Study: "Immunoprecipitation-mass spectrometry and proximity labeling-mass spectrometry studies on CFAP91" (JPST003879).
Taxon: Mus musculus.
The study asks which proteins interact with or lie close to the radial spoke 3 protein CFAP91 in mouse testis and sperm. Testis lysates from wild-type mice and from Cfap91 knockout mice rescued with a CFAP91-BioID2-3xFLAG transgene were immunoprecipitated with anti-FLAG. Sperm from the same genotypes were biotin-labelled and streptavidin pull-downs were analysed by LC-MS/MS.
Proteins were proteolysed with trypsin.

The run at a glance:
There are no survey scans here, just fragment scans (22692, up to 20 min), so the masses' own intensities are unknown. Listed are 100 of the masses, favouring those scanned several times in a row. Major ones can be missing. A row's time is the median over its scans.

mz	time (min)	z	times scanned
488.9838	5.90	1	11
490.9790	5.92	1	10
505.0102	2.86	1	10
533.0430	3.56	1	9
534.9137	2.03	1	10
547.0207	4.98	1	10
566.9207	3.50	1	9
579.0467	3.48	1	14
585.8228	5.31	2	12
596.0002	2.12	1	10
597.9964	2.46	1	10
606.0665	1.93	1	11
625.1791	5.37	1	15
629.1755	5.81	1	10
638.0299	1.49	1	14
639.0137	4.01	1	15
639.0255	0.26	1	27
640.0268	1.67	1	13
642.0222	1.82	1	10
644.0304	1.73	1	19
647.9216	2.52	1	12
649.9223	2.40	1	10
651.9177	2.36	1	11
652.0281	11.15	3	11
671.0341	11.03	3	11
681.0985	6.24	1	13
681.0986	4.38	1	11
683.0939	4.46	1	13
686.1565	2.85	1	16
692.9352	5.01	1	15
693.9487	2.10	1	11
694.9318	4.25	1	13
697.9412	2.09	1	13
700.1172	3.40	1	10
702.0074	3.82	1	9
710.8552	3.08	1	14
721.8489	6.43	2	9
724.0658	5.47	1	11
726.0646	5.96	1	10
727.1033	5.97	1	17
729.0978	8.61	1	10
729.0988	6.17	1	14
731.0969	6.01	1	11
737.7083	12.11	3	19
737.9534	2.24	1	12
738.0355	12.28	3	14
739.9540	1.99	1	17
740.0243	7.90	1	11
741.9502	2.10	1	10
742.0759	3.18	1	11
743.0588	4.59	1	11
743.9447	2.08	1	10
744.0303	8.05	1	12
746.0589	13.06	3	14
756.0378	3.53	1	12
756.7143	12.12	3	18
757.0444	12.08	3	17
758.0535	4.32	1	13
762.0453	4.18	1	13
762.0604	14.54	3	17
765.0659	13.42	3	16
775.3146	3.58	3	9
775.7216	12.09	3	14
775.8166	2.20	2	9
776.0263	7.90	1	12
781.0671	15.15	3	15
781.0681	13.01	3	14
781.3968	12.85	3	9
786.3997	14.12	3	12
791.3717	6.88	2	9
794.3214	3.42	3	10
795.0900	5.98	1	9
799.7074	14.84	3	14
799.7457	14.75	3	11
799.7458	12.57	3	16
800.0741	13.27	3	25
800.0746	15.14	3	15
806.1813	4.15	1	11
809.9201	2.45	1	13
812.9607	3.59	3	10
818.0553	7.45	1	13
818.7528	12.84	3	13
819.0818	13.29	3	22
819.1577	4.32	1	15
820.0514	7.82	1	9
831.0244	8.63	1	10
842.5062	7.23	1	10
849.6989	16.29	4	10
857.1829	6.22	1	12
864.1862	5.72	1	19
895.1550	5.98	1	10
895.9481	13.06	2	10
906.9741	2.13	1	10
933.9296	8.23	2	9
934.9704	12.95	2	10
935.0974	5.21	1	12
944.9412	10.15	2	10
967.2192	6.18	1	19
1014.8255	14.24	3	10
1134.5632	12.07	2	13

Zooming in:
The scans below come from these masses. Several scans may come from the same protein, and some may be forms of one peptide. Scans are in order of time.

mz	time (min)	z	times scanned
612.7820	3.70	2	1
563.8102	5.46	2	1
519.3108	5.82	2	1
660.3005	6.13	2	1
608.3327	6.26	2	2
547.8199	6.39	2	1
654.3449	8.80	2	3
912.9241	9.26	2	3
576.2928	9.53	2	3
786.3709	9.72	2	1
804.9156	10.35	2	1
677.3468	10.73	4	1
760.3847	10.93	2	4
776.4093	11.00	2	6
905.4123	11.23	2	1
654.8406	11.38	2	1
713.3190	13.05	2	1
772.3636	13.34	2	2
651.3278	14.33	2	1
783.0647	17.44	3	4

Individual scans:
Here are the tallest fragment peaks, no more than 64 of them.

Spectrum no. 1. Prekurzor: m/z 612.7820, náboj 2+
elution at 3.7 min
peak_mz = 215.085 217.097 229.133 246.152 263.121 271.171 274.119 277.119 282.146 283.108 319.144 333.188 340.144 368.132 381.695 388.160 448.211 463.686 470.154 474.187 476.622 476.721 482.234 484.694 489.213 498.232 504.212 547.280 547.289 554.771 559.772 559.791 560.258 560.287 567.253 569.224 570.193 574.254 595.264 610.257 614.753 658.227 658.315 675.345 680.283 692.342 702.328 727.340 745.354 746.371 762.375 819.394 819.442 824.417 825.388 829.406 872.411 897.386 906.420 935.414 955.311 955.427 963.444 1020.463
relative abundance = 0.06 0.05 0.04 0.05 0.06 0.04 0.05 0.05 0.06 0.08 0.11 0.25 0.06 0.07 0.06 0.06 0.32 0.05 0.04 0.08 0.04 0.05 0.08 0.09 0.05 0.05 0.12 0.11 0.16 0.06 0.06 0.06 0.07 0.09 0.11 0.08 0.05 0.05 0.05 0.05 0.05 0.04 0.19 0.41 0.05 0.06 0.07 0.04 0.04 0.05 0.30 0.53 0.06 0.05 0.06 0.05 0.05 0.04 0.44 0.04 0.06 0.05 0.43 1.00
Candidates: unidentified

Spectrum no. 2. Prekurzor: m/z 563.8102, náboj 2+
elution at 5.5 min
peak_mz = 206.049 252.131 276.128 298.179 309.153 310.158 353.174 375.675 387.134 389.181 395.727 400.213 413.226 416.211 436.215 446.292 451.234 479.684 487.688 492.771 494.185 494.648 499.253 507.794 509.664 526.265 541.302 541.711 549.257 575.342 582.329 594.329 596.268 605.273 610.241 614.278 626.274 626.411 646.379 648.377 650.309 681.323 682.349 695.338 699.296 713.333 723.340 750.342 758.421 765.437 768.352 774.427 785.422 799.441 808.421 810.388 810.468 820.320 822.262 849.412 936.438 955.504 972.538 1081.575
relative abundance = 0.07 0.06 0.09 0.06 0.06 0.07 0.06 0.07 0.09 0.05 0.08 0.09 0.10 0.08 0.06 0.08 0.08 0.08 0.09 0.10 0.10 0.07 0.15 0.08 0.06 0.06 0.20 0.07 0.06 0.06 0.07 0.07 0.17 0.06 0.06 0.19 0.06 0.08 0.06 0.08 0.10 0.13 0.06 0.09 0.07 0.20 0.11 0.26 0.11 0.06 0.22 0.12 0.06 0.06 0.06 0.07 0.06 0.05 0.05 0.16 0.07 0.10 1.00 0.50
Candidates:
#1 [Carbamidomethyl]-PPTQAESVIK, 0.85
#2 another sequence or form, 0.15
From: Cilia- and flagella-associated protein 206 (Cfap206, Q6PE87)
Peak annotations: 446.292 -> y4 | 575.342 -> y5 | 646.379 -> y6 | 774.427 -> y7 | 972.538 -> y9 | 252.131 -> b2 | 681.323 -> b6 | 768.352 -> b7 | 955.504 -> y9-17 | 750.342 -> b7-18 | 849.412 -> b8-18 | 614.278 -> internal-PTQAES

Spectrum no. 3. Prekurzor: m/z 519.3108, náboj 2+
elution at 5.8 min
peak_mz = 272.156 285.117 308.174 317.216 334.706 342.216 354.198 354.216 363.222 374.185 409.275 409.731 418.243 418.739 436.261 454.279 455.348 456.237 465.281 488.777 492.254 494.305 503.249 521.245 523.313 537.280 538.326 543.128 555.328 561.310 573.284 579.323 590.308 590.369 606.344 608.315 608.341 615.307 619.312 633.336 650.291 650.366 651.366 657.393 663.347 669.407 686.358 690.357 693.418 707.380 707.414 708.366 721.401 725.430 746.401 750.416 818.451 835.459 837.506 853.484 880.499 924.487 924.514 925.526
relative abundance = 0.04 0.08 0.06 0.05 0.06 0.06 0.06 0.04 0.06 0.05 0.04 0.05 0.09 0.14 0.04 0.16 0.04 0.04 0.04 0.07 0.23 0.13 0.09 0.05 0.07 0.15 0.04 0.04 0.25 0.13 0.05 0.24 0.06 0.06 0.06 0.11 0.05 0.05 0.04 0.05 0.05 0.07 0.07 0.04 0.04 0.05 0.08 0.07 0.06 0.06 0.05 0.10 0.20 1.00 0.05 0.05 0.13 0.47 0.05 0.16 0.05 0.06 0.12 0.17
Candidates:
#1 LAQGLTHLGK, 0.99
From: 26S proteasome non-ATPase regulatory subunit 2 (Psmd2, Q8VDM4)
Peak annotations: 317.216 -> y3 | 454.279 -> y4 | 555.328 -> y5 | 334.706 -> y6(2+) | 725.430 -> y7 | 363.222 -> y7(2+) | 853.484 -> y8 | 924.514 -> y9 | 721.401 -> b7 | 707.414 -> y7-18 | 354.216 -> y7-18(2+) | 418.243 -> y8-18(2+) | 418.739 -> y8-17(2+) | 465.281 -> b5-18 | 308.174 -> internal-HLG

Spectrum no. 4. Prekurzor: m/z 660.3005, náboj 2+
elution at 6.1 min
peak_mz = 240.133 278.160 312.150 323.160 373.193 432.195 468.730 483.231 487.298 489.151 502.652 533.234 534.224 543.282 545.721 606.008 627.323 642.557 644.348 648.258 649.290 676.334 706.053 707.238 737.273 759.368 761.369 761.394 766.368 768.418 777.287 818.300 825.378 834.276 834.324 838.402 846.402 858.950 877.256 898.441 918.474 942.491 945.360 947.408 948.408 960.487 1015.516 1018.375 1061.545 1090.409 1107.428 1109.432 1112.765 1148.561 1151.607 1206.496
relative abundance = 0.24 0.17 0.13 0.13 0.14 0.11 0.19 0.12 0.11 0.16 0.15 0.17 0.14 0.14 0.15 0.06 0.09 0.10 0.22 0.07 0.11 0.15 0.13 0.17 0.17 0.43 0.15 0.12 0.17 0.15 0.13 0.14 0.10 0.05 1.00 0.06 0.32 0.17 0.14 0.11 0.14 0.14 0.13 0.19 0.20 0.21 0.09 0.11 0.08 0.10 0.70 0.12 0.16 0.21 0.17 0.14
Candidates:
#1 IVC[Carbamidomethyl]LGEDDQDR, 0.99
From: Kinesin-like protein KIF9 (Kif9, Q9WV04)
Peak annotations: 533.234 -> y4 | 648.258 -> y5 | 777.287 -> y6 | 834.324 -> y7 | 947.408 -> y8 | 1107.428 -> y9 | 1206.496 -> y10 | 373.193 -> b3 | 1090.409 -> y9-17 | 948.408 -> y8 13C

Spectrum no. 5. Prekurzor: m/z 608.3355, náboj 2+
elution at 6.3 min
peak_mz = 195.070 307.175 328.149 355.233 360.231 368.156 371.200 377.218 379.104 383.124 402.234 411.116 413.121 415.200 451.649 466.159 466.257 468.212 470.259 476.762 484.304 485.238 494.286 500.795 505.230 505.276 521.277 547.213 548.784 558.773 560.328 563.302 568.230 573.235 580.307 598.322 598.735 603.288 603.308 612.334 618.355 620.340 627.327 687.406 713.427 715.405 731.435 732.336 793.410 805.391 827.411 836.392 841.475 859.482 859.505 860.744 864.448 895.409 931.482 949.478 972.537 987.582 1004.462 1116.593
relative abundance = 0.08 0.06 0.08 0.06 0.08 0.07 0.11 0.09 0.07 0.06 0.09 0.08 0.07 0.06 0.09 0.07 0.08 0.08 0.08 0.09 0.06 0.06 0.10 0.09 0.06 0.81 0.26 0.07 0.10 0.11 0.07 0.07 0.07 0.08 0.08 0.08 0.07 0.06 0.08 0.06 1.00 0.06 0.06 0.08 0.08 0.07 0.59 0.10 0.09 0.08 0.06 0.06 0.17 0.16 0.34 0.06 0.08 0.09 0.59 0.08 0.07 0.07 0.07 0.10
Candidates:
#1 VEQQIIGATTR, 0.99
From: Dynein axonemal heavy chain 1 (Dnah1, E9Q8T7)
Peak annotations: 377.218 -> y3 | 505.276 -> y5 | 618.355 -> y6 | 859.505 -> y8 | 494.286 -> y9(2+) | 485.238 -> b4 | 598.322 -> b5 | 713.427 -> y7-18 | 468.212 -> b4-17 | 580.307 -> b5-18 | 355.233 -> internal-QII

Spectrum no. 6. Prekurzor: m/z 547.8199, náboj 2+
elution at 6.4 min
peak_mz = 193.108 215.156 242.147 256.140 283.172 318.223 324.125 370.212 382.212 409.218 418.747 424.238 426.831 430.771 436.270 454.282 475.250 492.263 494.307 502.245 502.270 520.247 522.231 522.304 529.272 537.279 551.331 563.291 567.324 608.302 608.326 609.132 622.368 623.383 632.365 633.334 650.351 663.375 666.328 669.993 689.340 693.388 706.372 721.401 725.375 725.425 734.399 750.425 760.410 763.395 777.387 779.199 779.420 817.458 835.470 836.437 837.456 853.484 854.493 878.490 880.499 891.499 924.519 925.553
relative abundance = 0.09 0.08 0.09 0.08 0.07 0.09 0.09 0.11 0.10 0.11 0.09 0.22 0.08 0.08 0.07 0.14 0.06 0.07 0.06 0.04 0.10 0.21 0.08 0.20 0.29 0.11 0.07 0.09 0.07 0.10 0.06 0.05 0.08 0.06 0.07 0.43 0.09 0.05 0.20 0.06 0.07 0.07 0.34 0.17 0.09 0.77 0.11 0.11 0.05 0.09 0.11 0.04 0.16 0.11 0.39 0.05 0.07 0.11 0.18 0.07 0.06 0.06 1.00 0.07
Relative to scan 3, this peptide measures about 57.02 Da heavier. Shared peaks include scan 3's y7, y8 and y9.
Candidates:
#1 [Carbamidomethyl]-LAQGLTHLGK, 0.85
#2 another sequence or form, 0.15
From: 26S proteasome non-ATPase regulatory subunit 2 (Psmd2, Q8VDM4)
Peak annotations: 725.425 -> y7 | 853.484 -> y8 | 924.519 -> y9 | 242.147 -> b2 | 891.499 -> b8 | 835.470 -> y8-18 | 409.218 -> b4-18 | 522.304 -> b5-18 | 760.410 -> b7-18

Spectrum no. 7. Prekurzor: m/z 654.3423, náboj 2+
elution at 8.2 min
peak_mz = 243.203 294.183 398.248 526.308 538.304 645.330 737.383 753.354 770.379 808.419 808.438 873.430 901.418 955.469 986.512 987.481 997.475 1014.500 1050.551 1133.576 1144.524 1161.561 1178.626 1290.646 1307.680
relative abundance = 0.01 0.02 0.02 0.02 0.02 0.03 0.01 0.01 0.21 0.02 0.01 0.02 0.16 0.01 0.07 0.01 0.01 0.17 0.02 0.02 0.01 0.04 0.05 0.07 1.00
Candidates:
#1 RLQQEDMIFK, 0.99
From: Cilia- and flagella-associated protein 91 (Cfap91, Q8BRC6)
Peak annotations: 294.183 -> y2 | 538.304 -> y4 | 398.248 -> b3 | 526.308 -> b4 | 770.379 -> b6 | 901.418 -> b7 | 1014.500 -> b8 | 1161.561 -> b9 | 1133.576 -> y9-18 | 753.354 -> b6-17 | 997.475 -> b8-17 | 986.512 -> a8 | 645.330 -> precursor-18(2+) | 1307.680 -> precursor

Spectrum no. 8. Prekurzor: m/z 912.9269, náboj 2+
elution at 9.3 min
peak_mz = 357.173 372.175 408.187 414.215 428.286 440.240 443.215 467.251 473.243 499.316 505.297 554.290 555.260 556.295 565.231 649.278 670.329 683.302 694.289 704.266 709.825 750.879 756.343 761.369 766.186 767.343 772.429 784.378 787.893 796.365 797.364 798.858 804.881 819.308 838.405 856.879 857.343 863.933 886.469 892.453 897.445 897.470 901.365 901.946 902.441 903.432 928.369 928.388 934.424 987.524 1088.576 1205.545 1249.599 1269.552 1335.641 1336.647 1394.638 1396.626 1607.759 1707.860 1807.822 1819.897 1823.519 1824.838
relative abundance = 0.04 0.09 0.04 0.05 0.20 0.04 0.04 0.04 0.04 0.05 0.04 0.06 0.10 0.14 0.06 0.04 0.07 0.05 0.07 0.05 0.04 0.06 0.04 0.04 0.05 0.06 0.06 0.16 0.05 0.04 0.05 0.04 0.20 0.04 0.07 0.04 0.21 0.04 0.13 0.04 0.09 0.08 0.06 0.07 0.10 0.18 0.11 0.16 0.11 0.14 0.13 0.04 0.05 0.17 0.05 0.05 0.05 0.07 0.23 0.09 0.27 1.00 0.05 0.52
Candidates:
#1 IAEEINNIAYEM[Oxidation]ENR, 0.99
From: Cilia- and flagella-associated protein 91 (Cfap91, Q8BRC6)
Peak annotations: 565.231 -> y4 | 694.289 -> y5 | 857.343 -> y6 | 928.388 -> y7 | 1269.552 -> y10 | 756.343 -> y12(2+) | 443.215 -> b4 | 556.295 -> b5 | 670.329 -> b6 | 784.378 -> b7 | 897.470 -> b8 | 683.302 -> y11-17(2+) | 767.343 -> b7-17 | 1824.838 -> precursor

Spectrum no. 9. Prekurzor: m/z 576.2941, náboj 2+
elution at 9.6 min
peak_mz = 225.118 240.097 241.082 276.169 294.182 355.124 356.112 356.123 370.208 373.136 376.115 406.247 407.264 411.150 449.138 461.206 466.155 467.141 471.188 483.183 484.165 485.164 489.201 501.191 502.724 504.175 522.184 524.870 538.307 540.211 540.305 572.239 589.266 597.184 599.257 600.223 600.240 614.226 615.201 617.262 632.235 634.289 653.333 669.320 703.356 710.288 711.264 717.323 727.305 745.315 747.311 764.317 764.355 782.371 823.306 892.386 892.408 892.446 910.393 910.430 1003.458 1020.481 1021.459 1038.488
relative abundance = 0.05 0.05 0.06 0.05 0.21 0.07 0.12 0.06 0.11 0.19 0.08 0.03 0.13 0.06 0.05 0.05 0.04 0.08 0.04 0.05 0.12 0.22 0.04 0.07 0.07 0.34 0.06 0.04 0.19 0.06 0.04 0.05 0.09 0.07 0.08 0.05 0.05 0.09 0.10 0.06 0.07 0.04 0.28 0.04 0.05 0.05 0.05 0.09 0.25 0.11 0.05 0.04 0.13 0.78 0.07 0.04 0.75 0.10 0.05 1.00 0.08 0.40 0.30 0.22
Against scan 7, the neutral mass is about 156.10 Da lighter. The peaks in common include scan 7's y2 and y4. Moved by the same mass: scan 7's b4 to 370.208 (b3 here), b7 to 745.315 (b6 here).
Candidates:
#1 LQQEDMIFK, 0.99
From: Cilia- and flagella-associated protein 91 (Cfap91, Q8BRC6)
Peak annotations: 294.182 -> y2 | 407.264 -> y3 | 538.307 -> y4 | 653.333 -> y5 | 782.371 -> y6 | 910.430 -> y7 | 1038.488 -> y8 | 370.208 -> b3 | 745.315 -> b6 | 276.169 -> y2-18 | 764.355 -> y6-18 | 1020.481 -> y8-18 | 1021.459 -> y8-17 | 727.305 -> b6-18 | 717.323 -> a6 | 355.124 -> internal-QED-18 | 373.136 -> internal-QED | 376.115 -> internal-EDM | 489.201 -> internal-EDMI | 501.191 -> internal-QQED | 504.175 -> internal-QEDM

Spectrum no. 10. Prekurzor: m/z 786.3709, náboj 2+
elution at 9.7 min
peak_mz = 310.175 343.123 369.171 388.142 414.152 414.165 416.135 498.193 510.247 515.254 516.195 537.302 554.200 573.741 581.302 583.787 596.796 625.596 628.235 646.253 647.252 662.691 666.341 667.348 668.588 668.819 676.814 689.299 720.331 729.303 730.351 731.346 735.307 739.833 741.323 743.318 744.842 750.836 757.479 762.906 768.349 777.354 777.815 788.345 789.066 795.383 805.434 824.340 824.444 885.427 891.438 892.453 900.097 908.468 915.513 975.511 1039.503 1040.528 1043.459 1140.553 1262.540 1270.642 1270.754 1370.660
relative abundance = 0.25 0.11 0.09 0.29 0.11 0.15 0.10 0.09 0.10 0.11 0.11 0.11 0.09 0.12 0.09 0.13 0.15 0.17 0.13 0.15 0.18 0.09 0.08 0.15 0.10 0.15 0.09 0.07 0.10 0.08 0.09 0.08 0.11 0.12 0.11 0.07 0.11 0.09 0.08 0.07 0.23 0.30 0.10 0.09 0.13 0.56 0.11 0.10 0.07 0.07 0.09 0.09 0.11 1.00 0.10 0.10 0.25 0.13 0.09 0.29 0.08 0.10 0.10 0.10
Candidates:
#1 SNTETMLEEQVYK, 0.99
From: Cilia- and flagella-associated protein 91 (Cfap91, Q8BRC6)
Peak annotations: 310.175 -> y2 | 537.302 -> y4 | 666.341 -> y5 | 795.383 -> y6 | 908.468 -> y7 | 1039.503 -> y8 | 1140.553 -> y9 | 1370.660 -> y11 | 777.354 -> b7 | 1262.540 -> b11 | 891.438 -> y7-17 | 676.814 -> y11-18(2+) | 414.165 -> b4-18 | 516.195 -> b5-17 | 646.253 -> b6-18

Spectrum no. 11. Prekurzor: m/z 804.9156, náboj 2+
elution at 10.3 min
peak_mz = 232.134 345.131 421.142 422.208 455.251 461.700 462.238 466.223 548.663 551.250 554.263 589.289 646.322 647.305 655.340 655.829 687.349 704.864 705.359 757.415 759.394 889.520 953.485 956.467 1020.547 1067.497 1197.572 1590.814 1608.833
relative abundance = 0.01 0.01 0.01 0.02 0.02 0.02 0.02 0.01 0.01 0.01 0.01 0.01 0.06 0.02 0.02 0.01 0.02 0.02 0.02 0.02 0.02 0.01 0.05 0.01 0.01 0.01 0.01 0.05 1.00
Candidates:
#1 LSVIENH[Carbamidomethyl]LGDLEGR, 0.40
#2 another sequence or form, 0.60
From: Cilia- and flagella-associated protein 91 (Cfap91, Q8BRC6), if the peptide is right
Peak annotations: 589.289 -> y5 | 646.322 -> y6 | 759.394 -> y7 | 953.485 -> y8 | 655.340 -> y11(2+) | 704.864 -> y12(2+) | 1020.547 -> b9 | 1608.833 -> precursor

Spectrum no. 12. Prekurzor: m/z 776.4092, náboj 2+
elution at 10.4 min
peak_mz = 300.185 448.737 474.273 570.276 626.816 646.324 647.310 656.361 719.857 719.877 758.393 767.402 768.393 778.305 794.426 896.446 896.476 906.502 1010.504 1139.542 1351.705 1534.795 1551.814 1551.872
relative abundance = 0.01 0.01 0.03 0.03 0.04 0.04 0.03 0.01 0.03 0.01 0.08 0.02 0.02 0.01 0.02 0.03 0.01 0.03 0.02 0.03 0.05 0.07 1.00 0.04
Candidates:
#1 LSVIENHLGDLEGR, 0.99
From: Cilia- and flagella-associated protein 91 (Cfap91, Q8BRC6)
Peak annotations: 474.273 -> y4 | 646.324 -> y6 | 896.446 -> y8 | 448.737 -> y8(2+) | 1010.504 -> y9 | 1139.542 -> y10 | 570.276 -> y10(2+) | 626.816 -> y11(2+) | 1351.705 -> y12 | 719.877 -> y13(2+) | 656.361 -> b6 | 906.502 -> b8 | 767.402 -> precursor-18(2+) | 1551.814 -> precursor

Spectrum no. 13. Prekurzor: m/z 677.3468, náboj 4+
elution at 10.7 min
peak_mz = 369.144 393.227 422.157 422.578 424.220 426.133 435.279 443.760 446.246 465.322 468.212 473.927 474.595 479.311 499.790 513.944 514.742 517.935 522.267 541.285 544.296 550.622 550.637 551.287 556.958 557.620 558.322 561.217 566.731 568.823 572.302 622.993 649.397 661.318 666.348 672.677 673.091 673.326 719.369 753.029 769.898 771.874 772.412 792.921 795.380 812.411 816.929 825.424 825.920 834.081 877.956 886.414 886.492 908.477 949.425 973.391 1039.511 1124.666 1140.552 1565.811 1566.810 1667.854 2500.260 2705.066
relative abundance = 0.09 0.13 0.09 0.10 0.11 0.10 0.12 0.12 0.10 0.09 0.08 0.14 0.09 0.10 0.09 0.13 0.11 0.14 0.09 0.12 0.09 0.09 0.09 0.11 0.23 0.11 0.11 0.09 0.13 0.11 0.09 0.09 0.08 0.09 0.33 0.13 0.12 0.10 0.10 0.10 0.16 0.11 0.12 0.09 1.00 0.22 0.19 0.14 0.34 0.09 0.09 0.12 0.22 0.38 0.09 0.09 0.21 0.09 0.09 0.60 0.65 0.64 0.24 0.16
Against scan 10, the neutral mass is about 1134.63 Da heavier. Recurring here: scan 10's y5, y6, y7, y8 and y9.
Candidates:
#1 HILAAHEIIHSNTETMLEEQVYK, 0.90
From: Cilia- and flagella-associated protein 91 (Cfap91, Q8BRC6)
Peak annotations: 666.348 -> y5 | 795.380 -> y6 | 908.477 -> y7 | 1039.511 -> y8 | 1140.552 -> y9 | 435.279 -> b4 | 772.412 -> b7 | 499.790 -> b9(2+) | 446.246 -> b12(3+) | 719.369 -> b13(2+) | 1566.810 -> b14 | 1667.854 -> b15 | 825.424 -> b15-18(2+) | 825.920 -> b15-17(2+) | 673.091 -> precursor-17(4+) | 393.227 -> internal-LAAH

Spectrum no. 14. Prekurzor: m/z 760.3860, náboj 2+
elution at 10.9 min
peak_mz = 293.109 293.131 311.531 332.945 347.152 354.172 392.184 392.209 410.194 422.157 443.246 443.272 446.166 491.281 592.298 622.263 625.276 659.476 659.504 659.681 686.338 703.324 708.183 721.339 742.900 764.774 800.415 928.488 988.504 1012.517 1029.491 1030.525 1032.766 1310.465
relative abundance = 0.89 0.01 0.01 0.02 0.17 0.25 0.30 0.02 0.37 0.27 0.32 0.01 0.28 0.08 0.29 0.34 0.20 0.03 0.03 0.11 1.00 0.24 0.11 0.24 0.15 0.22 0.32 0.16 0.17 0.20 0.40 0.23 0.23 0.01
Candidates:
#1 YEVVTELGPEEVR, 0.99
From: DDHD domain containing 1 (Ddhd1, F8WIJ5)
Peak annotations: 686.338 -> y6 | 928.488 -> y8 | 293.109 -> b2 | 392.184 -> b3 | 592.298 -> b5 | 721.339 -> b6 | 988.504 -> b9 | 703.324 -> b6-18

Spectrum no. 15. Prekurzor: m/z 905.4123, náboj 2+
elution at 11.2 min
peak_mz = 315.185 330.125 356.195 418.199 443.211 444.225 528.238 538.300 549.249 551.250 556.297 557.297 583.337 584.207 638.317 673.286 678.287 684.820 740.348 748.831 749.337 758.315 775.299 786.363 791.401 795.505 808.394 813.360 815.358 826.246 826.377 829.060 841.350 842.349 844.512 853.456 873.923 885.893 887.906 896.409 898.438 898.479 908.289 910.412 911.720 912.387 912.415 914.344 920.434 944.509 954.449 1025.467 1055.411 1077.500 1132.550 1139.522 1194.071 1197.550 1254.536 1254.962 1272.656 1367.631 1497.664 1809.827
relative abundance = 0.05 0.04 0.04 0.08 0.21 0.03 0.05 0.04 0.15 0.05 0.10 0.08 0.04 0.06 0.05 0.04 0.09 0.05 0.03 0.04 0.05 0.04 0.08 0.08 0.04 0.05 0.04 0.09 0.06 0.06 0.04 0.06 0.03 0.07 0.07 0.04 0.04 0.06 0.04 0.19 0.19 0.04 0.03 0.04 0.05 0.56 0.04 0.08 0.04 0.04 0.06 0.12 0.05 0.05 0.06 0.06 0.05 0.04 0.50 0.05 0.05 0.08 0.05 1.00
Relative to scan 8, this peptide measures about 15.03 Da lighter. The peaks in common include scan 8's b4 and b5. Shifted by that mass, divided by the ion's charge: scan 8's y10 to 1254.536, y12(2+) to 748.831.
Candidates:
#1 IAEEIN[Deamidated]NIAYEMENR, 0.98
From: Cilia- and flagella-associated protein 91 (Cfap91, Q8BRC6)
Peak annotations: 418.199 -> y3 | 549.249 -> y4 | 678.287 -> y5 | 841.350 -> y6 | 912.387 -> y7 | 1025.467 -> y8 | 1139.522 -> y9 | 1254.536 -> y10 | 1367.631 -> y11 | 748.831 -> y12(2+) | 813.360 -> y13(2+) | 443.211 -> b4 | 556.297 -> b5 | 898.438 -> b8 | 1132.550 -> b10 | 896.409 -> precursor-18(2+) | 1809.827 -> precursor | 557.297 -> b5 13C | 749.337 -> y12(2+) 13C

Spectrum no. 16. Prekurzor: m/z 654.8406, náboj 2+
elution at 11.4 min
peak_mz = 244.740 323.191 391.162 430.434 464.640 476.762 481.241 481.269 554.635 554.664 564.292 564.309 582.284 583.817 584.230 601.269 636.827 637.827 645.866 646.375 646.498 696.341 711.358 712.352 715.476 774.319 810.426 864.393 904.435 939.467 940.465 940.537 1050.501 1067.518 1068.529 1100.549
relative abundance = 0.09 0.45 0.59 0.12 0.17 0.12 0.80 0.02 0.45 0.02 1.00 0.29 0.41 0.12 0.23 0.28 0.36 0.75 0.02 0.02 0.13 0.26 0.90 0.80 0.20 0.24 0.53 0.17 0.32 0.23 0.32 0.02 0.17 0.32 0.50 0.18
Candidates:
#1 QIQEVFNQFR, 0.99
From: Kinesin-like protein KIF9 (Kif9, Q9WV04)
Peak annotations: 564.292 -> y4 | 711.358 -> y5 | 810.426 -> y6 | 939.467 -> y7 | 1067.518 -> y8 | 1050.501 -> y8-17 | 481.241 -> b4-18

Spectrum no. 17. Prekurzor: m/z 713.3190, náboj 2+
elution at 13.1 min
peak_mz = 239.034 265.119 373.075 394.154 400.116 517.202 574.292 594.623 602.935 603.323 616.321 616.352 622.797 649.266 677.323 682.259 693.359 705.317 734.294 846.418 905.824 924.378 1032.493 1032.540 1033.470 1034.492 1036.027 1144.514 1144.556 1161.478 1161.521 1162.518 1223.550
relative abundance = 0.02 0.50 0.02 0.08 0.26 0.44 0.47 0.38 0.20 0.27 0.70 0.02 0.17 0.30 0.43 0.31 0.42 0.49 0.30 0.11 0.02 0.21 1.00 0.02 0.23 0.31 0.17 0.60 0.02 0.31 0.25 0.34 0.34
Candidates:
#1 TYEWNEWELR, 0.90
From: Cilia- and flagella-associated protein 206 (Cfap206, Q6PE87)
Peak annotations: 603.323 -> y4 | 846.418 -> y6 | 1032.493 -> y7 | 1161.521 -> y8 | 265.119 -> b2 | 394.154 -> b3 | 1144.514 -> y8-17 | 1162.518 -> y8 13C

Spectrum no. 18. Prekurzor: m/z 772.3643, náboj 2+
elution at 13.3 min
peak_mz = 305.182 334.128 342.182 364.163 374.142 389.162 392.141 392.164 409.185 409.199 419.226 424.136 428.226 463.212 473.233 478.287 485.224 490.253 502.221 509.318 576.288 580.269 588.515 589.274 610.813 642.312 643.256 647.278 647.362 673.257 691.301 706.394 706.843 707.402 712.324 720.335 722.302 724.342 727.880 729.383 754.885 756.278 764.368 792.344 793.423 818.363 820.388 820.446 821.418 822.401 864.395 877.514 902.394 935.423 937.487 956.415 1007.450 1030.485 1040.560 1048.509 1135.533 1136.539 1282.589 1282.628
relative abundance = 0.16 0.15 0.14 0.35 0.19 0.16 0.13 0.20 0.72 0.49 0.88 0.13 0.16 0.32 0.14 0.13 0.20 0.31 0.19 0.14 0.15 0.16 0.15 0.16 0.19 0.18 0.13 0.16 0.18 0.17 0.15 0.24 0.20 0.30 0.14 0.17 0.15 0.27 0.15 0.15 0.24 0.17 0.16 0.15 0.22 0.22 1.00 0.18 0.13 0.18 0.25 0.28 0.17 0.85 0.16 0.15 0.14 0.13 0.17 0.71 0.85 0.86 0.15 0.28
Candidates:
#1 NFFSLDGC[Carbamidomethyl]LANSAK, 0.99
From: Ly6/PLAUR domain containing 11 (Lypd11, Q8CFJ5)
Peak annotations: 305.182 -> y3 | 419.226 -> y4 | 490.253 -> y5 | 820.388 -> y8 | 935.423 -> y9 | 1048.509 -> y10 | 1135.533 -> y11 | 1282.628 -> y12 | 409.185 -> b3 | 724.342 -> b6 | 473.233 -> y5-17 | 1030.485 -> y10-18 | 706.843 -> y13-17(2+) | 392.164 -> b3-17 | 1136.539 -> y11 13C

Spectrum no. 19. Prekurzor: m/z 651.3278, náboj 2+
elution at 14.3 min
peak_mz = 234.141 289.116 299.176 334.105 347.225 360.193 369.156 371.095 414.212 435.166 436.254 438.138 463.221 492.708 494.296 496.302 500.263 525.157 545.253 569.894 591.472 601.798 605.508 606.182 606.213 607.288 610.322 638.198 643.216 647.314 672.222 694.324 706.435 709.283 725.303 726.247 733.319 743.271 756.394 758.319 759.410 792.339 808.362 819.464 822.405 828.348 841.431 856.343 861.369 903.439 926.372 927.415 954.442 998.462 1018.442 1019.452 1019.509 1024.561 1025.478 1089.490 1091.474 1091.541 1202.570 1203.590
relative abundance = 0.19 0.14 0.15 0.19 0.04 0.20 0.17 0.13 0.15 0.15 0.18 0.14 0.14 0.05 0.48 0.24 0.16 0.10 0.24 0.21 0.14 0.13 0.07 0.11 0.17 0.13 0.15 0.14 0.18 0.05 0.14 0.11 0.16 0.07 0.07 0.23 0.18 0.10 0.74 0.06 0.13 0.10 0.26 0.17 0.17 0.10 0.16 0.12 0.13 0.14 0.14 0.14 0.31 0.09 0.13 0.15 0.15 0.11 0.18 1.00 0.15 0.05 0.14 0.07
Candidates:
#1 VLADM[Oxidation]FDFLSK, 0.99
From: Cilia- and flagella-associated protein 91 (Cfap91, Q8BRC6)
Peak annotations: 234.141 -> y2 | 347.225 -> y3 | 494.296 -> y4 | 756.394 -> y6 | 903.439 -> y7 | 1018.442 -> y8 | 1089.490 -> y9 | 545.253 -> y9(2+) | 1202.570 -> y10 | 601.798 -> y10(2+) | 808.362 -> b7 | 1091.541 -> b10-64 | 334.105 -> internal-ADM[Oxidation] | 463.221 -> internal-DFLS | 1019.452 -> y8 13C

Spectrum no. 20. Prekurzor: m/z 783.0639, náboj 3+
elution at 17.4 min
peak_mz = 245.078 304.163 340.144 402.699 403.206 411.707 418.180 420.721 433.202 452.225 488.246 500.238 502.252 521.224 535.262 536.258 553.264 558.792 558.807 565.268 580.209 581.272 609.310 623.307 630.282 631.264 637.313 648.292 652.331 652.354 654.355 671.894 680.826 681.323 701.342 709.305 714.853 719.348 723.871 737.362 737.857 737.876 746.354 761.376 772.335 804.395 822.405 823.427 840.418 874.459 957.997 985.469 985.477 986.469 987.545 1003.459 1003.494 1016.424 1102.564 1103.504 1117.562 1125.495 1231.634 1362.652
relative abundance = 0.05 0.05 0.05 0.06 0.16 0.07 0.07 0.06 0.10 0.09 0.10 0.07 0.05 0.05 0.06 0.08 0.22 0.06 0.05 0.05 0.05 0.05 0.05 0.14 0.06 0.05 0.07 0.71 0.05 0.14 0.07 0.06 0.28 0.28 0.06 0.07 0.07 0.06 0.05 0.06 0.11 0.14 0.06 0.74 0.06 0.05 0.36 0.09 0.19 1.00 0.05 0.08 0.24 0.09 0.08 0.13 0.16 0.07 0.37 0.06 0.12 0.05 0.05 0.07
Candidates:
#1 VHQSTVTSYLEDIILNTEER, 0.99
From: Cilia- and flagella-associated protein 91 (Cfap91, Q8BRC6)
Peak annotations: 304.163 -> y2 | 433.202 -> y3 | 648.292 -> y5 | 761.376 -> y6 | 874.459 -> y7 | 987.545 -> y8 | 1102.564 -> y9 | 1231.634 -> y10 | 452.225 -> b4 | 553.264 -> b5 | 652.331 -> b6 | 840.418 -> b8 | 420.721 -> b8(2+) | 1003.494 -> b9 | 502.252 -> b9(2+) | 558.792 -> b10(2+) | 623.307 -> b11(2+) | 680.826 -> b12(2+) | 737.362 -> b13(2+) | 957.997 -> b17(2+) | 630.282 -> y5-18 | 631.264 -> y5-17 | 535.262 -> b5-18 | 822.405 -> b8-18 | 411.707 -> b8-18(2+) | 985.477 -> b9-18 | 986.469 -> b9-17 | 245.078 -> internal-ED | 521.224 -> internal-YLED | 681.323 -> b12(2+) 13C

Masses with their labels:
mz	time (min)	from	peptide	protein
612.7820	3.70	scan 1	unlabelled	-
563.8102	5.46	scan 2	[Carbamidomethyl]-PPTQAESVIK	Cfap206
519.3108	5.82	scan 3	LAQGLTHLGK	Psmd2
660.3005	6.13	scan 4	IVC[Carbamidomethyl]LGEDDQDR	Kif9
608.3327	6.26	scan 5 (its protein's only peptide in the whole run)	VEQQIIGATTR	Dnah1 (rests on one peptide)
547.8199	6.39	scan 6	[Carbamidomethyl]-LAQGLTHLGK	Psmd2
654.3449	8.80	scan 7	RLQQEDMIFK	Cfap91
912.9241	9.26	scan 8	IAEEINNIAYEM[Oxidation]ENR	Cfap91
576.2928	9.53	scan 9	LQQEDMIFK	Cfap91
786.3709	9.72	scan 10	SNTETMLEEQVYK	Cfap91
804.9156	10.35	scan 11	LSVIENH[Carbamidomethyl]LGDLEGR (only a guess)	Cfap91, if the peptide is right
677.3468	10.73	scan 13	HILAAHEIIHSNTETMLEEQVYK	Cfap91
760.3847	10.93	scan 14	YEVVTELGPEEVR	Ddhd1
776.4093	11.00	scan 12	LSVIENHLGDLEGR	Cfap91
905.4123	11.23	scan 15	IAEEIN[Deamidated]NIAYEMENR	Cfap91
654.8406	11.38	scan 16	QIQEVFNQFR	Kif9
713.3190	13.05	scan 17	TYEWNEWELR	Cfap206
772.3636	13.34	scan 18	NFFSLDGC[Carbamidomethyl]LANSAK	Lypd11
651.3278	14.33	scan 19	VLADM[Oxidation]FDFLSK	Cfap91
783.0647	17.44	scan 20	VHQSTVTSYLEDIILNTEER	Cfap91

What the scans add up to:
- Scans 2 and 17: 2 peptides of Cilia- and flagella-associated protein 206 (Cfap206, Q6PE87). These scans cover residues 2-11 and 531-540 of its 622 residues.
- Scans 4 and 16: 2 peptides of Kinesin-like protein KIF9 (Kif9, Q9WV04). These scans cover residues 417-426 and 736-746 of its 790 residues.
- Scans 7, 8, 9, 10, 12, 13, 15, 19 and 20: 8 peptides of Cilia- and flagella-associated protein 91 (Cfap91, Q8BRC6). These scans cover residues 560-584, 623-632, 637-656, 669-683 and 721-743 of its 783 residues. Scan 11 may belong here too.